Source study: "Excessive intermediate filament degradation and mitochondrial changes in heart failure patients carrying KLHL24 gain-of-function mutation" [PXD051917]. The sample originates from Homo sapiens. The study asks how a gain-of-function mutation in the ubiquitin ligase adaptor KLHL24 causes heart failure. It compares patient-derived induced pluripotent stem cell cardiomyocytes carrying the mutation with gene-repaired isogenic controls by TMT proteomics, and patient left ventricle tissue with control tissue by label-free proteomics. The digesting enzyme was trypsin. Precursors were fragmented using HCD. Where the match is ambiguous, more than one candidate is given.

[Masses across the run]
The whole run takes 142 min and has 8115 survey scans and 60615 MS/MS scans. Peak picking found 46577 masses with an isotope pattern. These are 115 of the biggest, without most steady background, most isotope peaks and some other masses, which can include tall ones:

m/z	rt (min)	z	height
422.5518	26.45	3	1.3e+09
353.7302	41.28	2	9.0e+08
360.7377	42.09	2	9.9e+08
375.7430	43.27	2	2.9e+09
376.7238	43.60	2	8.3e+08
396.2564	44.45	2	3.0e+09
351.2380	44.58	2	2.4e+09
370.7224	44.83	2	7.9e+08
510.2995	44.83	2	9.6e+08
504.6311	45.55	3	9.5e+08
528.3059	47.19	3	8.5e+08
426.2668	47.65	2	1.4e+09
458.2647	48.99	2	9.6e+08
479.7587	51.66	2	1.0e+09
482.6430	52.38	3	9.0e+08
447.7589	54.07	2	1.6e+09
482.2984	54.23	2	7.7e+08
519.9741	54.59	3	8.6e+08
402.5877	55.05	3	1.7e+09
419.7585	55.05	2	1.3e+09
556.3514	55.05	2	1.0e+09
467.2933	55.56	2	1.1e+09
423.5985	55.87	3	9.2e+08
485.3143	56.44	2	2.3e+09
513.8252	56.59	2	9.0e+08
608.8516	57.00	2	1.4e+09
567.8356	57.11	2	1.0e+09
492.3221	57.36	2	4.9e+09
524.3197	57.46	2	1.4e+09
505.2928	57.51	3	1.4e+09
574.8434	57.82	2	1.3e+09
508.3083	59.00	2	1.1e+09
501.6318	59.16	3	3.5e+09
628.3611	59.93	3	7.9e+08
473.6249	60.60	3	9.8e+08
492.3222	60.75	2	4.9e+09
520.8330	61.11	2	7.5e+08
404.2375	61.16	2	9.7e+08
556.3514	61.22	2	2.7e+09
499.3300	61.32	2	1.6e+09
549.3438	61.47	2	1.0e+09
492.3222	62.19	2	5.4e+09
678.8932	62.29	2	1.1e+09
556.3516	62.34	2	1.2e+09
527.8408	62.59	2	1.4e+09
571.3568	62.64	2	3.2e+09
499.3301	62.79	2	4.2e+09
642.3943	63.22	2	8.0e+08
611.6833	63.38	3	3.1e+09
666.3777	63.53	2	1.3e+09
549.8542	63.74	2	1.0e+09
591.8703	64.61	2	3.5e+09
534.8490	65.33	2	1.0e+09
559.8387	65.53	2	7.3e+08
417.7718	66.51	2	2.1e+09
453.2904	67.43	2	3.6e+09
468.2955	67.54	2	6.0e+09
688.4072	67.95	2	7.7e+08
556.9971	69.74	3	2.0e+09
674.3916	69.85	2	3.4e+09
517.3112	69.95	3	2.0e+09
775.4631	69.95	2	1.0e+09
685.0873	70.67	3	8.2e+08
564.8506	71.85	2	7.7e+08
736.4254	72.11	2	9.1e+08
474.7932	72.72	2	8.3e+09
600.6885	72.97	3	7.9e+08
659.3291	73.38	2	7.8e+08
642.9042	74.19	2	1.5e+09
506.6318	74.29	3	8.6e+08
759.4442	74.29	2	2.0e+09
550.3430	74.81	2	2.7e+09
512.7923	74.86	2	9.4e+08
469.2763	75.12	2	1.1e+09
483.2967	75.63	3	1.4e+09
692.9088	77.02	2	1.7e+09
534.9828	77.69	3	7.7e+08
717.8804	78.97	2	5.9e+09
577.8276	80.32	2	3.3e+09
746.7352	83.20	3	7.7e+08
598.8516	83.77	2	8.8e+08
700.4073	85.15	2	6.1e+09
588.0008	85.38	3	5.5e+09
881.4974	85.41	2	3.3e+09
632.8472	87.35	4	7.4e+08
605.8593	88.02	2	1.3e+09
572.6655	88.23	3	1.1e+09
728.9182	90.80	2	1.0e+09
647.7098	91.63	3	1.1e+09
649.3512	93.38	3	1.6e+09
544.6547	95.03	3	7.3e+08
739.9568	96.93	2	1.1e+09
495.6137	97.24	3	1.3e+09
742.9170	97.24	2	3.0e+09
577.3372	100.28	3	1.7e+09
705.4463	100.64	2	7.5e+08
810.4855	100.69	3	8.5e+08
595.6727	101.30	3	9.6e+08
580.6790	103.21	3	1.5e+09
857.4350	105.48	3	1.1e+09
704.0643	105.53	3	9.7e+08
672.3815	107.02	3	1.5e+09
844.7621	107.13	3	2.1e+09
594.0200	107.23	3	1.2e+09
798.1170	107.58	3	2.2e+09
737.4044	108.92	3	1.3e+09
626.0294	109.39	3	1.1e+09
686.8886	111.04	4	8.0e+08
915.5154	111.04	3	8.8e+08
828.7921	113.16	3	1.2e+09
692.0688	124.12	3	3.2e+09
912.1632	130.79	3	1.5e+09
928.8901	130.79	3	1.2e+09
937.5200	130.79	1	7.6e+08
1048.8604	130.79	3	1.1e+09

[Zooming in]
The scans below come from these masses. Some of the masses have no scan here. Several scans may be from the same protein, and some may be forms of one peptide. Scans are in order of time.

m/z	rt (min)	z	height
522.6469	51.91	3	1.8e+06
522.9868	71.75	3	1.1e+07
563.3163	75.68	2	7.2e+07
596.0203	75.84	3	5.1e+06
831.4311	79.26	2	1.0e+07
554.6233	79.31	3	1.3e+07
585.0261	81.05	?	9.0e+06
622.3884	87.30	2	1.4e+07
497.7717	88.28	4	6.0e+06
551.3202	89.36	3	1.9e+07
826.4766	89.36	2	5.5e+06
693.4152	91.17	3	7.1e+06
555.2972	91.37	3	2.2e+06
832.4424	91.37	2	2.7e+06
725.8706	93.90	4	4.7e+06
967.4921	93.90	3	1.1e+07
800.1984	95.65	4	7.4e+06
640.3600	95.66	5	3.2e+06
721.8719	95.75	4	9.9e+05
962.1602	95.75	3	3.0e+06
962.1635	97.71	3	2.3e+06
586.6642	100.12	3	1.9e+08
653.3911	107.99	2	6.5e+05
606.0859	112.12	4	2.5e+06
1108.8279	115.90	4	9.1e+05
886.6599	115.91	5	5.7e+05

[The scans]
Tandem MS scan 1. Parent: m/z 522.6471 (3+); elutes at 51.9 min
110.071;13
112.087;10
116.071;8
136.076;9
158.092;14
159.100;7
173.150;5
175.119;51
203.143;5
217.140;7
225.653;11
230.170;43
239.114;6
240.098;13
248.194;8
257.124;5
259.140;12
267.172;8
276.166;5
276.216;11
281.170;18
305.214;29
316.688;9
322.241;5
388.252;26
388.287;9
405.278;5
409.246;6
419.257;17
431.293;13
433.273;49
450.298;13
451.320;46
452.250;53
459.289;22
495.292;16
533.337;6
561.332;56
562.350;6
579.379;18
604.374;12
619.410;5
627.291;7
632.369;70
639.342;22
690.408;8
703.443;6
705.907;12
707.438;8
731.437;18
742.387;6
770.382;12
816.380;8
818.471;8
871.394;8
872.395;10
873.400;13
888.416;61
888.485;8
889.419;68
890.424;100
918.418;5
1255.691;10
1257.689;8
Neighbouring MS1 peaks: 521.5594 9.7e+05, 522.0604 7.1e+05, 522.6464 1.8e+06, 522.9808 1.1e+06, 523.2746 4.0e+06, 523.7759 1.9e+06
Proposed sequence: [+304.2071]-QQAVQQQK[+304.2071] 99%
Protein: E1A-binding protein p400 (EP400, Q96L91)
Assignments: intact tag (305.214); a1 (405.278); b1 (433.273); y1 (451.320); a2 (533.337); b2 (561.332); y2-17 (562.350); y2 (579.379); a3 (604.374); b3 (632.369); y3-17 (690.408); a4 (703.443); y3 (707.438); b4 (731.437); y4-17 (818.471)

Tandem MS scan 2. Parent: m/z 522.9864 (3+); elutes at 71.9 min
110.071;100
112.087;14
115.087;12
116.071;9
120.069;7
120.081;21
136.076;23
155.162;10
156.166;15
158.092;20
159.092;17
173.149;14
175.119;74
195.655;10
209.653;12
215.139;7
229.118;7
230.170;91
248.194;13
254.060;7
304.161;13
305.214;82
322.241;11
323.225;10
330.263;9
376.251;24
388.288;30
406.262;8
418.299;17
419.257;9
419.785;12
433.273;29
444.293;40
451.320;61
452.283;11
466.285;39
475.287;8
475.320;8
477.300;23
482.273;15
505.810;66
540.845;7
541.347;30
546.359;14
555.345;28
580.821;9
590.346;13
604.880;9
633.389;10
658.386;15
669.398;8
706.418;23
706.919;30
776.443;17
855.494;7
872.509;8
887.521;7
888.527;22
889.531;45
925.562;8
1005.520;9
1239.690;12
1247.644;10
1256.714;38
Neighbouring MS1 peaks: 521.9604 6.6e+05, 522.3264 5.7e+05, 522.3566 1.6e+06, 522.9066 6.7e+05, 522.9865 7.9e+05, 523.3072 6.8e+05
Proposed sequence: none found

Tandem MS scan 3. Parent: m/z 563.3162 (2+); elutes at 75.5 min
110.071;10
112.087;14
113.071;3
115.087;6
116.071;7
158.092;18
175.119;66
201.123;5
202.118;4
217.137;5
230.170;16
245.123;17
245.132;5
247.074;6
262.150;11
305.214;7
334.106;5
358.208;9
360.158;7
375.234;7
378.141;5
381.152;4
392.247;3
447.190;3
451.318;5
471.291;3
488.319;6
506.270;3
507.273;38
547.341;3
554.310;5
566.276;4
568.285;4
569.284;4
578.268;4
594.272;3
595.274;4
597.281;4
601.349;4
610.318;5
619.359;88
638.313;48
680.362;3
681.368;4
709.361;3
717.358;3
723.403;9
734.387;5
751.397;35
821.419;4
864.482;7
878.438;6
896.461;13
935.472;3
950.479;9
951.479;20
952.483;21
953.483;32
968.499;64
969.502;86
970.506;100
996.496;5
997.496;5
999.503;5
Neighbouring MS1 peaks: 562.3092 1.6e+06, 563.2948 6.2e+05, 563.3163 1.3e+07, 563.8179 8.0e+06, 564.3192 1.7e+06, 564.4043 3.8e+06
Proposed sequence: [+304.2071]-SDMLLSR 99%
Protein: Protein NipSnap homolog 2 (NIPSNAP2, O75323)
Assignments: imm(R-17) (112.087); y1-17 (158.092); y1 (175.119); int LS (201.123); int ML-28 (217.137); y2-17 (245.123); int ML (245.132); int DM (247.074); y2 (262.150); intact tag (305.214); y3-17 (358.208); int DML (360.158); y3 (375.234); b1 (392.247); y4-17 (471.291); y4 (488.319); b2 (507.273); precursor-18^2 (554.310); y5-18 (601.349); a3 (610.318); y5 (619.359); b3 (638.313); y6-17 (717.358); a4 (723.403); y6 (734.387); b4 (751.397); b5 (864.482)

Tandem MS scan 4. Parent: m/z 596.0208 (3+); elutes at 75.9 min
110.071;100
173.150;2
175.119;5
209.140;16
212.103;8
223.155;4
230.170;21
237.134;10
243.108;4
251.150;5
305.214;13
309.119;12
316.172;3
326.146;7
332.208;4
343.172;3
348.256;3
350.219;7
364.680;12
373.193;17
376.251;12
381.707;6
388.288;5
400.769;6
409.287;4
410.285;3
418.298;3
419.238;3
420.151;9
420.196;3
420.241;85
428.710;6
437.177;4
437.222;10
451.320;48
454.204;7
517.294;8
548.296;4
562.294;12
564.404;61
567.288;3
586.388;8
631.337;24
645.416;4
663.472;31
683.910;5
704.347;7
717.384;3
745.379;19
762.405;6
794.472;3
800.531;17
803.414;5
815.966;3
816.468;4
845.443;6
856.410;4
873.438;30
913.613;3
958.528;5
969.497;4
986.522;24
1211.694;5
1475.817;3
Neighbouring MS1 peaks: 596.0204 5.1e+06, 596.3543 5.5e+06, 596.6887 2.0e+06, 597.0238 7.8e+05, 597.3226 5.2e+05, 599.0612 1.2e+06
Proposed sequence: [+304.2071]-DPNNQLHVIK[+304.2071] 99%
Protein: Trafficking protein particle complex subunit 8 (TRAPPC8, Q9Y2L5)
Assignments: imm(H) (110.071); int HV-28 (209.140); int PN (212.103); int LH-28 (223.155); int HV (237.134); int NQ (243.108); int LH (251.150); intact tag (305.214); int PNN (326.146); int LHV (350.219); y4^2 (400.769); b1 (420.241); y1 (451.320); int PNNQ (454.204); b2 (517.294); b7^2 (562.294); y2 (564.404); int PNNQL (567.288); b3 (631.337); y3 (663.472); y9^2 (683.910); int PNNQLH (704.347); a4 (717.384); b4 (745.379); y4 (800.531); a5 (845.443); b5-17 (856.410); b5 (873.438); y5 (913.613); a6 (958.528); b6-17 (969.497); b6 (986.522)

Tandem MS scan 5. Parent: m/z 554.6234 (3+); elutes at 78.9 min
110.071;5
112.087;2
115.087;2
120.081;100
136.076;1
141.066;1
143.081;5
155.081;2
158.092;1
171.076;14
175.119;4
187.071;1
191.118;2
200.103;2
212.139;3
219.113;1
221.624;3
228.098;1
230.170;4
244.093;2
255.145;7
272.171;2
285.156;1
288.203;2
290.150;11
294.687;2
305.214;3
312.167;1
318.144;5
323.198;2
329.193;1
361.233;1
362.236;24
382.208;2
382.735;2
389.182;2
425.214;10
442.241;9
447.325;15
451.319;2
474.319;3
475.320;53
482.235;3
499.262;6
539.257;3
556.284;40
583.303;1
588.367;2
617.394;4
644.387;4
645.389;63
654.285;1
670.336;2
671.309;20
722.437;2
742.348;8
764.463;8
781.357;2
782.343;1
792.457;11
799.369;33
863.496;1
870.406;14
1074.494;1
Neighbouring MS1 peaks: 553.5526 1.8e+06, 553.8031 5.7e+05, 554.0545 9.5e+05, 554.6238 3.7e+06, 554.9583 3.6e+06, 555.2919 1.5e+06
Proposed sequence: [+304.2071]-GIP[+15.9949]GFAGADGGP[+15.9949]GPR 90%
Protein: Collagen alpha-2(IV) chain (COL4A2, P08572)
Assignments: imm(R-17) (112.087); imm(F) (120.081); int P[+15.9949]G-28 (143.081); int GP (155.081); y1-17 (158.092); int P[+15.9949]G (171.076); y1 (175.119); int AD (187.071); int FA-28 (191.118); int AGA (200.103); int FA (219.113); y4^2 (221.624); int GGP[+15.9949] (228.098); int GAD (244.093); y2-17 (255.145); y2 (272.171); intact tag (305.214); y3-17 (312.167); int P[+15.9949]GF (318.144); y3 (329.193); b1 (362.236); int P[+15.9949]GFA (389.182); y4-17 (425.214); y4 (442.241); a2 (447.325); b2 (475.320); y5-17 (482.235); y5 (499.262); y6-17 (539.257); y6 (556.284); b3 (588.367); a4 (617.394); b4 (645.389); y7-17 (654.285); y7 (671.309); y8 (742.348); a5 (764.463); y9-18 (781.357); y9-17 (782.343); b5 (792.457); y9 (799.369); b6 (863.496); y10 (870.406); y12 (1074.494)

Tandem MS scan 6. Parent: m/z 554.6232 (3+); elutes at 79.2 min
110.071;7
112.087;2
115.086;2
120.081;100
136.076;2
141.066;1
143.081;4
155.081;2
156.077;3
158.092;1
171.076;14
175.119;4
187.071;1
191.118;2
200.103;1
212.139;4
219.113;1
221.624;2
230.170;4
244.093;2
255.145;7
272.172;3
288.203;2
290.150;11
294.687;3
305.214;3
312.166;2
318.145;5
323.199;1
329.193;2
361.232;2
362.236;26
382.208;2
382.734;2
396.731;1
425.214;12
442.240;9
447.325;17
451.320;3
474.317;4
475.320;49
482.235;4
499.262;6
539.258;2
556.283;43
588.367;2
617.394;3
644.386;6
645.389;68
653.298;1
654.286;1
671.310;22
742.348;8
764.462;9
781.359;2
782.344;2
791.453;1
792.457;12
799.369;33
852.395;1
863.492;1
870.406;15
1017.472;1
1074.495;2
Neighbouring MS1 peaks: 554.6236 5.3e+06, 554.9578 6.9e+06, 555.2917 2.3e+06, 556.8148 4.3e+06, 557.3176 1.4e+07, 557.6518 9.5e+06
The same precursor as scan 5 and at about the same time. Shared peaks include scan 5's y4^2, y5, y6, y7, y8, y9, y10 and y12.
Proposed sequence: [+304.2071]-GIP[+15.9949]GFAGADGGP[+15.9949]GPR 90%
Protein: Collagen alpha-2(IV) chain (COL4A2, P08572)
Assignments: imm(R-17) (112.087); imm(F) (120.081); int P[+15.9949]G-28 (143.081); int GP (155.081); y1-17 (158.092); int P[+15.9949]G (171.076); y1 (175.119); int AD (187.071); int FA-28 (191.118); int AGA (200.103); int FA (219.113); y4^2 (221.624); int GAD (244.093); y2-17 (255.145); y2 (272.172); intact tag (305.214); y3-17 (312.166); int P[+15.9949]GF (318.145); y3 (329.193); b1 (362.236); y4-17 (425.214); y4 (442.240); a2 (447.325); b2 (475.320); y5-17 (482.235); y5 (499.262); y6-17 (539.258); y6 (556.283); b3 (588.367); a4 (617.394); b4 (645.389); y7-18 (653.298); y7-17 (654.286); y7 (671.310); y8 (742.348); a5 (764.462); y9-18 (781.359); y9-17 (782.344); b5 (792.457); y9 (799.369); y10-18 (852.395); b6 (863.492); y10 (870.406); y11 (1017.472); y12 (1074.495)

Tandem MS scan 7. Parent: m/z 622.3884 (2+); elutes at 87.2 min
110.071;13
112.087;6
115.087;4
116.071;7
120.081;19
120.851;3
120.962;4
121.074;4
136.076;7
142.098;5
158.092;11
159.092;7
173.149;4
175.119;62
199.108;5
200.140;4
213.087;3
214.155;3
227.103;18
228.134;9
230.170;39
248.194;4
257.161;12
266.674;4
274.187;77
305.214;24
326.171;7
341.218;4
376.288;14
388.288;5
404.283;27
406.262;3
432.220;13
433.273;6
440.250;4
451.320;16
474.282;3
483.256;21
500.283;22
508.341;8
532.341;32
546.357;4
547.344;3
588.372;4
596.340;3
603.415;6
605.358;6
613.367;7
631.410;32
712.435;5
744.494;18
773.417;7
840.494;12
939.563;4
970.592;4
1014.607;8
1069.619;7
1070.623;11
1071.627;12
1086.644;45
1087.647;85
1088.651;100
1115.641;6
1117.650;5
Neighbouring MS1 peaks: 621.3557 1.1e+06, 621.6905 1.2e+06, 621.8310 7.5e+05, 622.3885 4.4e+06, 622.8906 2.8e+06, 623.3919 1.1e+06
Proposed sequence: [+304.2071]-VQVLPEVR 99%
Protein: Nectin-2 (NECTIN2, Q92692)
Assignments: imm(R-17) (112.087); y1-17 (158.092); y1 (175.119); y2-17 (257.161); y2 (274.187); intact tag (305.214); int PEV (326.171); int QVL (341.218); a1 (376.288); b1 (404.283); y4-17 (483.256); y4 (500.283); b2 (532.341); y5-17 (596.340); a3 (603.415); y5 (613.367); b3 (631.410); y6 (712.435); b4 (744.494); y7 (840.494); b6 (970.592)

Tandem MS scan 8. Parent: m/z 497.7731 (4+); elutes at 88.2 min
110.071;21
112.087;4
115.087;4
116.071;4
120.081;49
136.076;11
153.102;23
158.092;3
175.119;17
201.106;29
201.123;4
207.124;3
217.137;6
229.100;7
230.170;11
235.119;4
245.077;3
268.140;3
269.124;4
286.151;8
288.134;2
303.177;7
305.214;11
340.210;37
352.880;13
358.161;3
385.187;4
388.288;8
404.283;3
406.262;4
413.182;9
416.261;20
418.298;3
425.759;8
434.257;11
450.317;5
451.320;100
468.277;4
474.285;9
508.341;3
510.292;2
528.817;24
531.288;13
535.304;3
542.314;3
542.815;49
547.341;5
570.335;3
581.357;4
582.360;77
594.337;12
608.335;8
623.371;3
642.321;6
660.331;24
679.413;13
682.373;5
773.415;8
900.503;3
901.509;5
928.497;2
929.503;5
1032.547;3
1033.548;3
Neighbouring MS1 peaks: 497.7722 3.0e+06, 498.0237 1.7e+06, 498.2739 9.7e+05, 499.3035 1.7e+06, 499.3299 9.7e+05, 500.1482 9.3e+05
Proposed sequence: [+304.2071]-ELFRPHMIEDIQR 99%
Protein: Caspase-9 (CASP9, P55211)
Assignments: imm(H) (110.071); imm(R-17) (112.087); imm(F) (120.081); y1-17 (158.092); y1 (175.119); y2-17 (286.151); y2 (303.177); intact tag (305.214); int IED (358.161); a1 (406.262); y3 (416.261); b4^2 (425.759); b1 (434.257); b5^2 (474.285); y4 (531.288); b6^2 (542.815); b2 (547.341); b7^2 (608.335); y5-18 (642.321); y5 (660.331); y6 (773.415)

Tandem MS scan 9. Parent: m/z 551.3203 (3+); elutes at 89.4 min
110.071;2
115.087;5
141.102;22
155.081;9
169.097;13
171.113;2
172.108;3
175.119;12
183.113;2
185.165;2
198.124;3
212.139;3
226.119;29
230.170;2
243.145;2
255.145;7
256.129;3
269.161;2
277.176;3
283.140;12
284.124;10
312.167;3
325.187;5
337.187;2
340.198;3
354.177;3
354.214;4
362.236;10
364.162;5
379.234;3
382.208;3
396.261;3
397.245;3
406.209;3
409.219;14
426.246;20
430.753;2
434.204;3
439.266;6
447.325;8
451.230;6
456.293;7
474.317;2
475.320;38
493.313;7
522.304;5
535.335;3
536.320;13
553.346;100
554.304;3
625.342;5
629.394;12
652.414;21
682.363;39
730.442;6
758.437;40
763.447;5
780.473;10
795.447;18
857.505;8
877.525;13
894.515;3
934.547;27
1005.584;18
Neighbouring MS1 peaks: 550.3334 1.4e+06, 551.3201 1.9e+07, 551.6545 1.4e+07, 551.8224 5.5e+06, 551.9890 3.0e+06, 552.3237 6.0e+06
Proposed sequence: [+304.2071]-GLPGEVLGAQPGPR 99%
Protein: Collagen alpha-2(IV) chain (COL4A2, P08572)
Assignments: y1 (175.119); y2-17 (255.145); int QPG (283.140); int PGE (284.124); y3-17 (312.167); int GAQP (354.177); b1 (362.236); y4-17 (409.219); y4 (426.246); a2 (447.325); b2 (475.320); y5 (554.304); y6 (625.342); b4 (629.394); y7 (682.363); a5 (730.442); b5 (758.437); y8 (795.447); b6 (857.505); y9 (894.515)

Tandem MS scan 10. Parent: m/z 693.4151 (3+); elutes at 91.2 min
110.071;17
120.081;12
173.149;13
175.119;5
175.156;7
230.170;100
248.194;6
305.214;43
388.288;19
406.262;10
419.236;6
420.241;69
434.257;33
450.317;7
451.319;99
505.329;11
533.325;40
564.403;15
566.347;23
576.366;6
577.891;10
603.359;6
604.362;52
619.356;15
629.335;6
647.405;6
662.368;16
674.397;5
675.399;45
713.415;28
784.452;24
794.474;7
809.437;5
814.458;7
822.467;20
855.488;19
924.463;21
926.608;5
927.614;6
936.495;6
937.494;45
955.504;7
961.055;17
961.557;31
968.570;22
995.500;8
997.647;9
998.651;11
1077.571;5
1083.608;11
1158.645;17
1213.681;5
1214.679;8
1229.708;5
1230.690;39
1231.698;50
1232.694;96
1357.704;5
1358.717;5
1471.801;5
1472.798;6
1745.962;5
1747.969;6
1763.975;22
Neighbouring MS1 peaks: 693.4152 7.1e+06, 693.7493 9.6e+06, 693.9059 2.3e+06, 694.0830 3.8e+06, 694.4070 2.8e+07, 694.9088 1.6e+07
Proposed sequence: [+304.2071]-EVEFDASK[+304.2071]IK[+304.2071] 99%
Protein: Myosin light chain 3 (MYL3, P08590)
Assignments: imm(F) (120.081); intact tag (305.214); a1 (406.262); b1 (434.257); y1 (451.319); a2 (505.329); b2 (533.325); y2 (564.403); y5^2 (577.891); b3 (662.368); b4 (809.437); b9^2 (814.458); b5 (924.463); b6 (995.500)
Probably mixed in: [+304.2071]-DLAAFDK[+304.2071], 2+, precursor 694.41. Ions: y2 (566.347); b3 (604.362); b4 (675.399); y3 (713.415); y4 (784.452); b5 (822.467); y5 (855.488); b6 (937.494); y6 (968.570)

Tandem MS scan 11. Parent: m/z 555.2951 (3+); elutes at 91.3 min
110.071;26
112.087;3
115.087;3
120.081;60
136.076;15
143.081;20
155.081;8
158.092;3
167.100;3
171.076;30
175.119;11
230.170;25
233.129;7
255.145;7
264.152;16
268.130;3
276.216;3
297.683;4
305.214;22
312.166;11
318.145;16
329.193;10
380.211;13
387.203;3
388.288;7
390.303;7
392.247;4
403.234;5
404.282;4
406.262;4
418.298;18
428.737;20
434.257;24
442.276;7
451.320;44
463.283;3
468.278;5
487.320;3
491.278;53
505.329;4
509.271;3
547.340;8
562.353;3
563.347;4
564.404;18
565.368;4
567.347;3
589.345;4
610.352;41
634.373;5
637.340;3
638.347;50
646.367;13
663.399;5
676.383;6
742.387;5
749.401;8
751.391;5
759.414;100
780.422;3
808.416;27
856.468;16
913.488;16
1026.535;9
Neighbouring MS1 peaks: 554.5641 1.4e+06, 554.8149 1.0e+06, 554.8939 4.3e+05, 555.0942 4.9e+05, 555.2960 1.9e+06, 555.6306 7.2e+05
Proposed sequence: [+304.2071]-EGFP[+15.9949]GPP[+15.9949]GFIGPR 90%
Protein: Collagen alpha-2(IV) chain (COL4A2, P08572)
Assignments: imm(R-17) (112.087); imm(F) (120.081); int P[+15.9949]G-28 (143.081); int GP (155.081); y1-17 (158.092); int P[+15.9949]G (171.076); y1 (175.119); y2-17 (255.145); int P[+15.9949]GP (268.130); intact tag (305.214); y3-17 (312.166); int GFP[+15.9949] (318.145); y3 (329.193); y7^2 (380.211); a1 (406.262); y8^2 (428.737); b1 (434.257); y4 (442.276); a2 (463.283); b2 (491.278); y5 (589.345); a3 (610.352); b3 (638.347); y6 (646.367); y7-17 (742.387); b4 (751.391); y7 (759.414); a5 (780.422); b5 (808.416); y8 (856.468); y9 (913.488); y10 (1026.535)

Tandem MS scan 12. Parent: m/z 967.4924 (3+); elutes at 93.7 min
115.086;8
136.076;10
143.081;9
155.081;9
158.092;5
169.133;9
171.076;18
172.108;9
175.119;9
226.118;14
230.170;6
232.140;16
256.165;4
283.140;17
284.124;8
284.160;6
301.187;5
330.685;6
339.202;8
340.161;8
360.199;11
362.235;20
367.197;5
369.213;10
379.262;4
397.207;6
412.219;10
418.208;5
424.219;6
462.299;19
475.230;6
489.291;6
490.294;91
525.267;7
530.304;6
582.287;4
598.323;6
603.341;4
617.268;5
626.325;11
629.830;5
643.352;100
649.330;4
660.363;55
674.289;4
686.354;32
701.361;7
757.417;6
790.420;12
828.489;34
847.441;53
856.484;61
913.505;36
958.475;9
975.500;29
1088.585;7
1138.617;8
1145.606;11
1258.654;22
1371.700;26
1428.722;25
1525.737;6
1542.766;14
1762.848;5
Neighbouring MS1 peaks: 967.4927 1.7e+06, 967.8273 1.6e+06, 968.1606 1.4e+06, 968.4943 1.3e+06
Proposed sequence: [+304.2071]-GQP[+15.9949]GPVGPQGYNGP[+15.9949]P[+15.9949]GLQGFP[+15.9949]GLQGR 90%
Protein: Collagen alpha-2(IV) chain (COL4A2, P08572)
Assignments: imm(Y) (136.076); int P[+15.9949]G-28 (143.081); int GP (155.081); y1-17 (158.092); int P[+15.9949]G (171.076); y1 (175.119); int PQ (226.118); y2 (232.140); int GPQ (283.140); int GP[+15.9949]P[+15.9949] (284.124); int P[+15.9949]GL (284.160); int GPQG (340.161); y3 (360.199); b1 (362.235); int P[+15.9949]GPV (367.197); int P[+15.9949]P[+15.9949]GL (397.207); int P[+15.9949]GLQ (412.219); int P[+15.9949]GPVG (424.219); a2 (462.299); b2 (490.294); int P[+15.9949]P[+15.9949]GLQ (525.267); y5 (530.304); int P[+15.9949]P[+15.9949]GLQG (582.287); b3 (603.341); int PQGYNG (617.268); y6-17 (626.325); y12^2 (629.830); y6 (643.352); b4 (660.363); y13^2 (686.354); b5 (757.417); y7 (790.420); a6 (828.489); y8 (847.441); b6 (856.484); b7 (913.505); y9-17 (958.475); y9 (975.500); y10 (1088.585); b9 (1138.617); y11 (1145.606); y12 (1258.654); y13 (1371.700); y14 (1428.722); y15-17 (1525.737); y15 (1542.766); y17 (1762.848)

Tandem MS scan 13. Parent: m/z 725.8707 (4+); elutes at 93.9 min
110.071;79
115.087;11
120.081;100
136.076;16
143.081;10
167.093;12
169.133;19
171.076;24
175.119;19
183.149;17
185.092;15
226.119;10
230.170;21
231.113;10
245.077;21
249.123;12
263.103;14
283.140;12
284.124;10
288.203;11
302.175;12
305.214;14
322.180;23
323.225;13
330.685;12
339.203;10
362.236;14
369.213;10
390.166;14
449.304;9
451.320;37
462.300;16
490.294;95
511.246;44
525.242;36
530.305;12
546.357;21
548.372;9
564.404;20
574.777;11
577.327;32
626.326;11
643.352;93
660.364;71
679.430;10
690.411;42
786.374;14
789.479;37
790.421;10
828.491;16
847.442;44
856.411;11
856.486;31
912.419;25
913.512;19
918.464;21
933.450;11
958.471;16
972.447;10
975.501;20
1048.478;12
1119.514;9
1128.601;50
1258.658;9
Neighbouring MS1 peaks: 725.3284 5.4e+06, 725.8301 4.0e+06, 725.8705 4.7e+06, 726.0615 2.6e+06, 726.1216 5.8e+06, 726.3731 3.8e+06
Proposed sequence: [+304.2071]-GQP[+15.9949]GPVGP[+15.9949]QGYNGPP[+15.9949]GLQGFP[+15.9949]GLQGR 20%; alternatively [+304.2071]-GQP[+15.9949]GPVGPQGYNGP[+15.9949]P[+15.9949]GLQGFP[+15.9949]GLQGR 20%; alternatively anything else 60%
Same sequence; the site is what is uncertain.
Protein: Collagen alpha-2(IV) chain (COL4A2, P08572), if the peptide is right
Assignments for the first candidate: imm(F) (120.081); imm(Y) (136.076); int P[+15.9949]G-28 (143.081); int P[+15.9949]G (171.076); y1 (175.119); intact tag (305.214); y6^2 (322.180); b1 (362.236); a2 (462.300); b2 (490.294); y5 (530.305); y6-17 (626.326); y6 (643.352); b4 (660.364); y7 (790.421); a6 (828.491); y8 (847.442); b6 (856.486); b7 (913.512); y9-17 (958.471); y9 (975.501); y12 (1258.658)

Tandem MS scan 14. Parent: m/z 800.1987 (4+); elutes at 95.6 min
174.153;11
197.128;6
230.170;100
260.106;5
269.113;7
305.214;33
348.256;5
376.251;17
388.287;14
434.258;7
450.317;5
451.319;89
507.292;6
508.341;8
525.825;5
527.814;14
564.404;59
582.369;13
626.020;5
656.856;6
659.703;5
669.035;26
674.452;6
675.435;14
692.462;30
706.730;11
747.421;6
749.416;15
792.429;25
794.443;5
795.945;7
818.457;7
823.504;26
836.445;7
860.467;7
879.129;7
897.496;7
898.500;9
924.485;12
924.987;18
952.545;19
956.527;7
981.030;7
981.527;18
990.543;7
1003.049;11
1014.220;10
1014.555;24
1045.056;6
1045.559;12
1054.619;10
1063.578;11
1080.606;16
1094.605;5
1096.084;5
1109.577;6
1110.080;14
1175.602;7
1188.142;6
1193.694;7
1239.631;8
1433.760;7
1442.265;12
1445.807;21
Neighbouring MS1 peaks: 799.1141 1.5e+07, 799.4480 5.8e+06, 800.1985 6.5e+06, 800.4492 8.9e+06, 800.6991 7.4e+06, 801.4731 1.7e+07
Proposed sequence: [+304.2071]-AMK[+304.2071]DEEK[+304.2071]MELQEMQLK[+304.2071] 50%; alternatively [+304.2071]-AMK[+304.2071]DEEK[+304.2071]MEIQEMQLK[+304.2071] 50%
Leucine and isoleucine cannot be told apart here.
Protein: Tropomyosin beta chain (TPM2, P07951) (or a close relative)
Assignments for the first candidate: int MQ (260.106); intact tag (305.214); a1 (348.256); b1 (376.251); y1 (451.319); b2 (507.292); b4^2 (527.814); y2 (564.404); b8^3 (626.020); b6^2 (656.856); b9^3 (669.035); y3-18 (674.452); y3-17 (675.435); y3 (692.462); b10^3 (706.730); b11^3 (749.416); b12^3 (792.429); precursor-17^4 (795.945); y4 (823.504); y5 (952.545); b9^2 (1003.049); b4 (1054.619); y6-17 (1063.578); y6 (1080.606); b12^2 (1188.142); y7 (1193.694)

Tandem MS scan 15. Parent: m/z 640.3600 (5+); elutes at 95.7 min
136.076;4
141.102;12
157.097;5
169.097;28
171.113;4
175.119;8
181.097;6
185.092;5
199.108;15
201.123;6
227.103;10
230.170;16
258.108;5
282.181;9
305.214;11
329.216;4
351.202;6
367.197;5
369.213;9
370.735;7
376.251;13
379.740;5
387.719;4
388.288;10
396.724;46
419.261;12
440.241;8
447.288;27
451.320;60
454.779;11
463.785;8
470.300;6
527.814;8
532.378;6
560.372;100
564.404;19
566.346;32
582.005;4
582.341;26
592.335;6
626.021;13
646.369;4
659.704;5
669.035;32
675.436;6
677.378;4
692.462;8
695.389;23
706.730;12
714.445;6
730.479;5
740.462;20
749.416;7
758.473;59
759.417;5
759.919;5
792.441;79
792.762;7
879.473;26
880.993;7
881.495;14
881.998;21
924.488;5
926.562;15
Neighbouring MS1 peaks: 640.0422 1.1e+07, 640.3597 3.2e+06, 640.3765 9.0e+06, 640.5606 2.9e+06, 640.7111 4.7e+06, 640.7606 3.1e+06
Proposed sequence: [+304.2071]-AMK[+304.2071]DEEK[+304.2071]MELQEMQLK[+304.2071] 50%; alternatively [+304.2071]-AMK[+304.2071]DEEK[+304.2071]MEIQEMQLK[+304.2071] 50%
Leucine and isoleucine cannot be told apart here.
Protein: Tropomyosin beta chain (TPM2, P07951) (or a close relative)
Assignments for the first candidate: intact tag (305.214); b1 (376.251); y1 (451.320); b3^2 (470.300); b4^2 (527.814); y2 (564.404); b7^3 (582.341); b5^2 (592.335); b8^3 (626.021); b9^3 (669.035); y3-17 (675.436); int K[+304.2071]DE (677.378); y3 (692.462); b10^3 (706.730); b11^3 (749.416)
Probably mixed in: [+304.2071]-AALPTPALSPEDK[+304.2071], 3+, precursor 640.04. Ions: b2 (447.288); b3 (560.372); y2 (566.346); y3 (695.389); b5 (758.473); y4 (792.441); y5 (879.473); b7 (926.562)

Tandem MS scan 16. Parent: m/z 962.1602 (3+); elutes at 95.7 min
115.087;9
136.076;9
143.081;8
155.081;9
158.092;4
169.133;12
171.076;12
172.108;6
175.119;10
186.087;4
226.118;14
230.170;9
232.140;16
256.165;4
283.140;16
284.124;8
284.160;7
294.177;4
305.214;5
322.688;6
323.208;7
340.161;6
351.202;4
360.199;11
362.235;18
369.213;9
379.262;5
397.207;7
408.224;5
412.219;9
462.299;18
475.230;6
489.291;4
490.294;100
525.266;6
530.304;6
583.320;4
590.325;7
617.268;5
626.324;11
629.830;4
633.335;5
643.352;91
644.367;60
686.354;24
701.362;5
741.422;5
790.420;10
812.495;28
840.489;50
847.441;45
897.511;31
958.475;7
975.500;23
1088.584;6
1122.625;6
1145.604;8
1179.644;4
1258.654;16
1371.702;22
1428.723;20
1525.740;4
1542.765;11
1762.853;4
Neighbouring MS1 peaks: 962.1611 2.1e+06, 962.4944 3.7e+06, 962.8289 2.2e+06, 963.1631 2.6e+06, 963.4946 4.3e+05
Against scan 12, the neutral mass is about 16.00 Da lighter. Shared peaks include that scan's y11, y12, y12^2, y13, y13^2, y14, y15 and y17. Moved by the same mass: scan 12's b4 to 644.367, b5 to 741.422, b6 to 840.489, b7 to 897.511, b9 to 1122.625.
Proposed sequence: [+304.2071]-GQPGPVGPQGYNGP[+15.9949]P[+15.9949]GLQGFP[+15.9949]GLQGR 90%
Protein: Collagen alpha-2(IV) chain (COL4A2, P08572)
Assignments: imm(Y) (136.076); int GP[+15.9949]-28 (143.081); int PG (155.081); y1-17 (158.092); int GP[+15.9949] (171.076); y1 (175.119); int QG (186.087); int QP (226.118); y2 (232.140); int QPG (283.140); int GP[+15.9949]P[+15.9949] (284.124); int P[+15.9949]GL (284.160); intact tag (305.214); int GPQG (340.161); int PGPV (351.202); y3 (360.199); b1 (362.235); int P[+15.9949]P[+15.9949]GL (397.207); int PGPVG (408.224); int P[+15.9949]GLQ (412.219); a2 (462.299); b2 (490.294); int P[+15.9949]P[+15.9949]GLQ (525.266); y5 (530.304); int PQGYNG (617.268); y6-17 (626.324); y12^2 (629.830); y6 (643.352); b4 (644.367); y13^2 (686.354); b5 (741.422); y7 (790.420); a6 (812.495); b6 (840.489); y8 (847.441); b7 (897.511); y9-17 (958.475); y9 (975.500); y10 (1088.584); b9 (1122.625); y11 (1145.604); b10 (1179.644); y12 (1258.654); y13 (1371.702); y14 (1428.723); y15-17 (1525.740); y15 (1542.765); y17 (1762.853)

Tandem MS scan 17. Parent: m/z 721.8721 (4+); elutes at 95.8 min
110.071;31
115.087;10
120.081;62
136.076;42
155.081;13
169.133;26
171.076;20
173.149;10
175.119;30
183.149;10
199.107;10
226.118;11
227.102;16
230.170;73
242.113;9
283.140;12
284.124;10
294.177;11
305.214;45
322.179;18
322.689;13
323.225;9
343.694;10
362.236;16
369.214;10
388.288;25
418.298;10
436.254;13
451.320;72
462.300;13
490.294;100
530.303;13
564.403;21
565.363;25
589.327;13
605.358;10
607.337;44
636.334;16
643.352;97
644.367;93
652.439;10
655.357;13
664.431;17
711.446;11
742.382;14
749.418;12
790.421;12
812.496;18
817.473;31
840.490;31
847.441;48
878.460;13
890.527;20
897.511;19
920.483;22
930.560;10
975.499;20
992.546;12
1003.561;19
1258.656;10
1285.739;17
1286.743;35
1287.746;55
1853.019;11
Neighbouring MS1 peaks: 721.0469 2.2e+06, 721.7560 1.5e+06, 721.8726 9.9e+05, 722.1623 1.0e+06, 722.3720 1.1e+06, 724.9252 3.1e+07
Proposed sequence: [+304.2071]-GQPGPVGP[+15.9949]QGYNGPP[+15.9949]GLQGFP[+15.9949]GLQGR 25%; alternatively [+304.2071]-GQPGPVGPQGYNGP[+15.9949]P[+15.9949]GLQGFP[+15.9949]GLQGR 10%; alternatively anything else 65%
Same sequence; the site is what is uncertain.
Protein: Collagen alpha-2(IV) chain (COL4A2, P08572), if the peptide is right
Assignments for the first candidate: imm(F) (120.081); imm(Y) (136.076); int PG (155.081); int GP[+15.9949] (171.076); y1 (175.119); int QP (226.118); int P[+15.9949]Q (242.113); int QPG (283.140); intact tag (305.214); y6^2 (322.179); b1 (362.236); a2 (462.300); b2 (490.294); y5 (530.303); y6 (643.352); b4 (644.367); y7 (790.421); a6 (812.496); b6 (840.490); y8 (847.441); b7 (897.511); y9 (975.499); b8-18 (992.546); y12 (1258.656)

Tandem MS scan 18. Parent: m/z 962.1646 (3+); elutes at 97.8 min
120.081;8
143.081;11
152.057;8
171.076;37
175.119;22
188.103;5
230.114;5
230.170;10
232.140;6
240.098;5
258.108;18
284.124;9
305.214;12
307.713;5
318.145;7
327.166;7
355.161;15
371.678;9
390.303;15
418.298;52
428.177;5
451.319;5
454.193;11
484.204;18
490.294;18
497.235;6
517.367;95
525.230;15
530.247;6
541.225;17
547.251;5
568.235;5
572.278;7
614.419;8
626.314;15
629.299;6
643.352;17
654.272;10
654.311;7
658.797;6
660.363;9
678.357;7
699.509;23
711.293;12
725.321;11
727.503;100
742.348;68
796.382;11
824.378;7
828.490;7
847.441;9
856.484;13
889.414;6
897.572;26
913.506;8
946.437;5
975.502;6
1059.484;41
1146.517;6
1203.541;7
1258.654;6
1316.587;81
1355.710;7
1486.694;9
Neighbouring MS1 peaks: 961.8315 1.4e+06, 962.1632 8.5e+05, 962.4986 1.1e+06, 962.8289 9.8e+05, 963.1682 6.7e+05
Proposed sequence: [+304.2071]-GQP[+15.9949]GPVGPQGYNGPP[+15.9949]GLQGFP[+15.9949]GLQGR 40%; alternatively anything else 60%
Protein: Collagen alpha-2(IV) chain (COL4A2, P08572), if the peptide is right
Assignments: imm(F) (120.081); y1 (175.119); y2 (232.140); intact tag (305.214); b2 (490.294); y6 (643.352); b4 (660.363); y13^2 (678.357); a6 (828.490); y8 (847.441); b6 (856.484); b7 (913.506); y9 (975.502); y12 (1258.654); y13 (1355.710)

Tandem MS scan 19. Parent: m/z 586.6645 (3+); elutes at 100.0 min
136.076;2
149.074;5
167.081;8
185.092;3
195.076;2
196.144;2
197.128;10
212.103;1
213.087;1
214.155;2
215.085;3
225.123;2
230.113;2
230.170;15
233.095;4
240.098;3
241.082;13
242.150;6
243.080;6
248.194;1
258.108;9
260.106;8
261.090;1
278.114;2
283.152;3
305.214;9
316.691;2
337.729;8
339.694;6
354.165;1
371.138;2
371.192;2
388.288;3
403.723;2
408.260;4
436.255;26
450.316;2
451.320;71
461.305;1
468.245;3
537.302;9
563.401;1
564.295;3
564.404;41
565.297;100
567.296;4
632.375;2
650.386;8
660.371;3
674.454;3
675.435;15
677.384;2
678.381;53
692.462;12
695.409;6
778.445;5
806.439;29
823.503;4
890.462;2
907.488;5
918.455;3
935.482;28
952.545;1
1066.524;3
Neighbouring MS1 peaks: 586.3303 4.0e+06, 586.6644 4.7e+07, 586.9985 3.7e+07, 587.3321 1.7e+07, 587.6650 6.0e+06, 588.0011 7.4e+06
Proposed sequence: [+304.2071]-MELQEMQLK[+304.2071] 50%; alternatively [+304.2071]-MEIQEMQLK[+304.2071] 50%
Leucine and isoleucine cannot be told apart here.
Protein: Tropomyosin beta chain (TPM2, P07951) (or a close relative)
Assignments for the first candidate: int LQ-28 (214.155); int QE-28 (230.113); int EM-28 (233.095); int QE-18 (240.098); int LQ (242.150); int EM-18 (243.080); int QE (258.108); int MQ (260.106); int EM (261.090); intact tag (305.214); int ELQ (371.192); a1 (408.260); b1 (436.255); y1 (451.320); a2 (537.302); y2 (564.404); b2 (565.297); a3 (650.386); b3-18 (660.371); y3-18 (674.454); y3-17 (675.435); b3 (678.381); y3 (692.462); a4 (778.445); b4 (806.439); y4 (823.503); a5 (907.488); b5-17 (918.455); b5 (935.482); y5 (952.545); b6 (1066.524)

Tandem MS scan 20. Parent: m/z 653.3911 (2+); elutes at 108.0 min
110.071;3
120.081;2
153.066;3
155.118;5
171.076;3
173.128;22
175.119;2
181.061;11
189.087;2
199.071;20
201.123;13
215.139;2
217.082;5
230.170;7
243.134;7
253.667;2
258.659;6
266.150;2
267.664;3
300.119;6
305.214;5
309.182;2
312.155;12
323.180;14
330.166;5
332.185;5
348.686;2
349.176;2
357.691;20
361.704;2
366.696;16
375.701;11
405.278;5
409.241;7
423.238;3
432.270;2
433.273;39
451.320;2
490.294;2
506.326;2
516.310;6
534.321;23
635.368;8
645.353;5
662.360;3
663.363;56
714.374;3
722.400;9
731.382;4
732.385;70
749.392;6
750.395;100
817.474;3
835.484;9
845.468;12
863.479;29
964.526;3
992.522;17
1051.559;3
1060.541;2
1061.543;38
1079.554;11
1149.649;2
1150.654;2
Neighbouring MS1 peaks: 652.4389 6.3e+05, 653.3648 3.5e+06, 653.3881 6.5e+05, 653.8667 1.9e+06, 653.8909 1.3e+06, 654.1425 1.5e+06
Proposed sequence: unknown

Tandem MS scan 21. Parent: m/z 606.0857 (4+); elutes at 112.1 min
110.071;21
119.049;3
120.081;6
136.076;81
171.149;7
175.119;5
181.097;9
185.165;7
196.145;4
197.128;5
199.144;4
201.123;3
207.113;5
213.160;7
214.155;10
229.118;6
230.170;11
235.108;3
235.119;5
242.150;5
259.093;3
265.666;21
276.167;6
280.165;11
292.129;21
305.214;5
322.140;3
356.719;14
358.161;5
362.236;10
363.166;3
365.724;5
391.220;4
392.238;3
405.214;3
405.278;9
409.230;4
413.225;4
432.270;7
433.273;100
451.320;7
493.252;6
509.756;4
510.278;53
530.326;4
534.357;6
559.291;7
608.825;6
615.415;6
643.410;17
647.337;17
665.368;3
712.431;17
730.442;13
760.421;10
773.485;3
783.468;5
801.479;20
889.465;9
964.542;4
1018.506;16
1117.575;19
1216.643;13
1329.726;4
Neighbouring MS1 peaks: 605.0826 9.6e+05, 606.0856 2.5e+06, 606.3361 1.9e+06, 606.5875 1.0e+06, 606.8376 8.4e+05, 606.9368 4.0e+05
Proposed sequence: [+304.2071]-GAPISAYQIVVEELHPHRT 99%
Protein: Receptor-type tyrosine-protein phosphatase kappa (PTPRK, Q15262)
Assignments: imm(H) (110.071); imm(Y) (136.076); int VV-28 (171.149); int IV-28 (185.165); int VV (199.144); int IS (201.123); int AY-28 (207.113); int IV (213.160); int QI-28 (214.155); int VE (229.118); int AY (235.108); int HP (235.119); int QI (242.150); int EE (259.093); y2 (276.167); int YQ (292.129); intact tag (305.214); int SAY (322.140); int VEE (358.161); b1 (362.236); int AYQ (363.166); int PHR (391.220); int YQI (405.214); a2 (405.278); y3 (413.225); b2 (433.273); y4-17 (493.252); y8^2 (509.756); y4 (510.278); b3 (530.326); y9^2 (559.291); y10^2 (608.825); a4 (615.415); b4 (643.410); y5 (647.337); y11^2 (665.368); b5-18 (712.431); b5 (730.442); y6 (760.421); a6 (773.485); b6-18 (783.468); b6 (801.479); y7 (889.465); b7 (964.542); y8 (1018.506); y9 (1117.575); y10 (1216.643); y11 (1329.726)

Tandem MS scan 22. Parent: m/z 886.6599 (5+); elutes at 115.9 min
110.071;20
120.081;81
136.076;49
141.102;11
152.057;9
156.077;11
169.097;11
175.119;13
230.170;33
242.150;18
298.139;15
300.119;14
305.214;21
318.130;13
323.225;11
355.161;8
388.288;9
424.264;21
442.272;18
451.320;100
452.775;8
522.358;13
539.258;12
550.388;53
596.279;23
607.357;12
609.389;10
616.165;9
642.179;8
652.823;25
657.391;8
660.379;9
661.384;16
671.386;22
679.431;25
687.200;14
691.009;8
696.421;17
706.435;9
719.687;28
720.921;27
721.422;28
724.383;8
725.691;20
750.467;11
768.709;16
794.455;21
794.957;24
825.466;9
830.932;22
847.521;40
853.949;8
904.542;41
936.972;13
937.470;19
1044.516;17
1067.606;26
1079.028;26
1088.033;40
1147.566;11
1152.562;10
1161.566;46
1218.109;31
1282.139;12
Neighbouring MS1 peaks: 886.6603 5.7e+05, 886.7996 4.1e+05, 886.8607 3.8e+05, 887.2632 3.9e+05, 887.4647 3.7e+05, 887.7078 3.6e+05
Proposed sequence: [+304.2071]-HFAC[+57.0215]EQNLLSRPDGSASFLQGDTSVLAGVYGPAEVK[+304.2071] 99%
Protein: Exosome complex component RRP46 (EXOSC5, Q9NQT4)
Assignments: imm(H) (110.071); imm(F) (120.081); imm(Y) (136.076); int PA-28 (141.102); int PA (169.097); int LQ (242.150); int PAE (298.139); intact tag (305.214); int GPAE (355.161); y5^2 (424.264); b1 (442.272); y1 (451.320); y6^2 (452.775); b6^2 (539.258); y2 (550.388); b7^2 (596.279); b8^2 (652.823); b3 (660.379); y3 (679.431); b17^3 (725.691); y4 (750.467); b11^2 (830.932); y5 (847.521); y6 (904.542); b13^2 (936.972); b13^2 iso1 (937.470); b16^2 (1044.516); y7 (1067.606); b17-18^2 (1079.028); b17^2 (1088.033); b18-18^2 (1152.562); b18^2 (1161.566); b19^2 (1218.109); b20^2 (1282.139)

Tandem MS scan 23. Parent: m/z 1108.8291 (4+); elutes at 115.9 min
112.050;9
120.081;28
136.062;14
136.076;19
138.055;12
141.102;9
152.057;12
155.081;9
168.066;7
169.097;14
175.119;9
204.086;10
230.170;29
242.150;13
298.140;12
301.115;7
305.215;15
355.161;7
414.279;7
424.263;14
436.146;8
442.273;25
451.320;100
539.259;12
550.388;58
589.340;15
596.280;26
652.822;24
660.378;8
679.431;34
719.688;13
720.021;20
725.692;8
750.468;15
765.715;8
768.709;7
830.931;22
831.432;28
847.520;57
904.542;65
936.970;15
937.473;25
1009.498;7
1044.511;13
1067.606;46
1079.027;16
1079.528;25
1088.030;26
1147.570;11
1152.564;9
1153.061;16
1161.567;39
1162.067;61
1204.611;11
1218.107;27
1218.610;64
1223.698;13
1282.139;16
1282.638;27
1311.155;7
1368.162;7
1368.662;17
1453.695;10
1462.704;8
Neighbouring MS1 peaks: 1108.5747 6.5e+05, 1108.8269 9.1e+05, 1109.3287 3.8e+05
Proposed sequence: [+304.2071]-HFAC[+57.0215]EQNLLSRPDGSASFLQGDTSVLAGVYGPAEVK[+304.2071] picked at isotope +3 98%
Protein: Exosome complex component RRP46 (EXOSC5, Q9NQT4)
Assignments: imm(F) (120.081); imm(Y) (136.076); int PA-28 (141.102); int GP (155.081); int PA (169.097); int LQ (242.150); int PAE (298.140); int QGD (301.115); intact tag (305.215); int GPAE (355.161); a1 (414.279); y5^2 (424.263); b1 (442.273); y1 (451.320); b6^2 (539.259); y2 (550.388); b2 (589.340); b7^2 (596.280); b8^2 (652.822); b3 (660.378); y3 (679.431); b17^3 (725.692); y4 (750.468); b11^2 (830.931); b11^2 iso1 (831.432); y5 (847.520); y6 (904.542); b13^2 (936.970); b13^2 iso1 (937.473); b16^2 (1044.511); y7 (1067.606); b17-18^2 (1079.027); b17-17^2 (1079.528); b17^2 (1088.030); b18-18^2 (1152.564); b18-17^2 (1153.061); b18^2 (1161.567); b18^2 iso1 (1162.067); b19^2 (1218.107); b19^2 iso1 (1218.610); y9 (1223.698); b20^2 (1282.139); b20^2 iso1 (1282.638); b22^2 (1368.162); b22^2 iso1 (1368.662); b24-17^2 (1453.695)

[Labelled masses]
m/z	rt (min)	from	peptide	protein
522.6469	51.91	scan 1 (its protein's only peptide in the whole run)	[+304.2071]-QQAVQQQK[+304.2071]	EP400 (rests on one peptide)
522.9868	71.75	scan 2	unknown	-
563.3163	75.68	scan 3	[+304.2071]-SDMLLSR	NIPSNAP2
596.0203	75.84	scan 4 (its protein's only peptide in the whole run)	[+304.2071]-DPNNQLHVIK[+304.2071]	TRAPPC8 (rests on one peptide)
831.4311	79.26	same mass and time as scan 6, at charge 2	[+304.2071]-GIP[+15.9949]GFAGADGGP[+15.9949]GPR	COL4A2
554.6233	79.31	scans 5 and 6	[+304.2071]-GIP[+15.9949]GFAGADGGP[+15.9949]GPR	COL4A2
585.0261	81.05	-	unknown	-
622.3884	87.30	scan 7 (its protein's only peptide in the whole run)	[+304.2071]-VQVLPEVR	NECTIN2 (rests on one peptide)
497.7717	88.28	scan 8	[+304.2071]-ELFRPHMIEDIQR	CASP9
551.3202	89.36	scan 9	[+304.2071]-GLPGEVLGAQPGPR	COL4A2
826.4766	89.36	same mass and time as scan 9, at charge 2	[+304.2071]-GLPGEVLGAQPGPR	COL4A2
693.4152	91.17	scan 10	[+304.2071]-EVEFDASK[+304.2071]IK[+304.2071]	MYL3
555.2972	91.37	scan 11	[+304.2071]-EGFP[+15.9949]GPP[+15.9949]GFIGPR	COL4A2
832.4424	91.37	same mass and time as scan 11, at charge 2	[+304.2071]-EGFP[+15.9949]GPP[+15.9949]GFIGPR	COL4A2
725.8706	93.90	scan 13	[+304.2071]-GQP[+15.9949]GPVGP[+15.9949]QGYNGPP[+15.9949]GLQGFP[+15.9949]GLQGR (only a guess)	COL4A2, if the peptide is right
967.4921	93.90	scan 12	[+304.2071]-GQP[+15.9949]GPVGPQGYNGP[+15.9949]P[+15.9949]GLQGFP[+15.9949]GLQGR	COL4A2
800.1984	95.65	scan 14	[+304.2071]-AMK[+304.2071]DEEK[+304.2071]MELQEMQLK[+304.2071] (I or L uncertain)	TPM2 (or a close relative)
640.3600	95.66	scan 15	[+304.2071]-AMK[+304.2071]DEEK[+304.2071]MELQEMQLK[+304.2071] (I or L uncertain)	TPM2 (or a close relative)
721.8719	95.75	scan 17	[+304.2071]-GQPGPVGP[+15.9949]QGYNGPP[+15.9949]GLQGFP[+15.9949]GLQGR (only a guess)	COL4A2, if the peptide is right
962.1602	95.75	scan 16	[+304.2071]-GQPGPVGPQGYNGP[+15.9949]P[+15.9949]GLQGFP[+15.9949]GLQGR	COL4A2
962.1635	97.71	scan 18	[+304.2071]-GQP[+15.9949]GPVGPQGYNGPP[+15.9949]GLQGFP[+15.9949]GLQGR (only a guess)	COL4A2, if the peptide is right
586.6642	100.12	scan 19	[+304.2071]-MELQEMQLK[+304.2071] (I or L uncertain)	TPM2 (or a close relative)
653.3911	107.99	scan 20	unknown	-
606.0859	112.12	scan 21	[+304.2071]-GAPISAYQIVVEELHPHRT	PTPRK
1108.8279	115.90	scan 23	[+304.2071]-HFAC[+57.0215]EQNLLSRPDGSASFLQGDTSVLAGVYGPAEVK[+304.2071] picked at isotope +3	EXOSC5
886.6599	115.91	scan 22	[+304.2071]-HFAC[+57.0215]EQNLLSRPDGSASFLQGDTSVLAGVYGPAEVK[+304.2071]	EXOSC5

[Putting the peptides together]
- Scans 5, 6, 9, 11, 12 and 16: 4 peptides of Collagen alpha-2(IV) chain (COL4A2, P08572). These scans cover residues 61-86, 705-719, 728-740 and 771-784 of its 1712 residues. Scans 13, 17 and 18 may belong here too.
- Scans 14, 15 and 19: 2 peptides of Tropomyosin beta chain (TPM2, P07951). These scans cover residues 134-149 of its 284 residues. Each could also come from a close relative.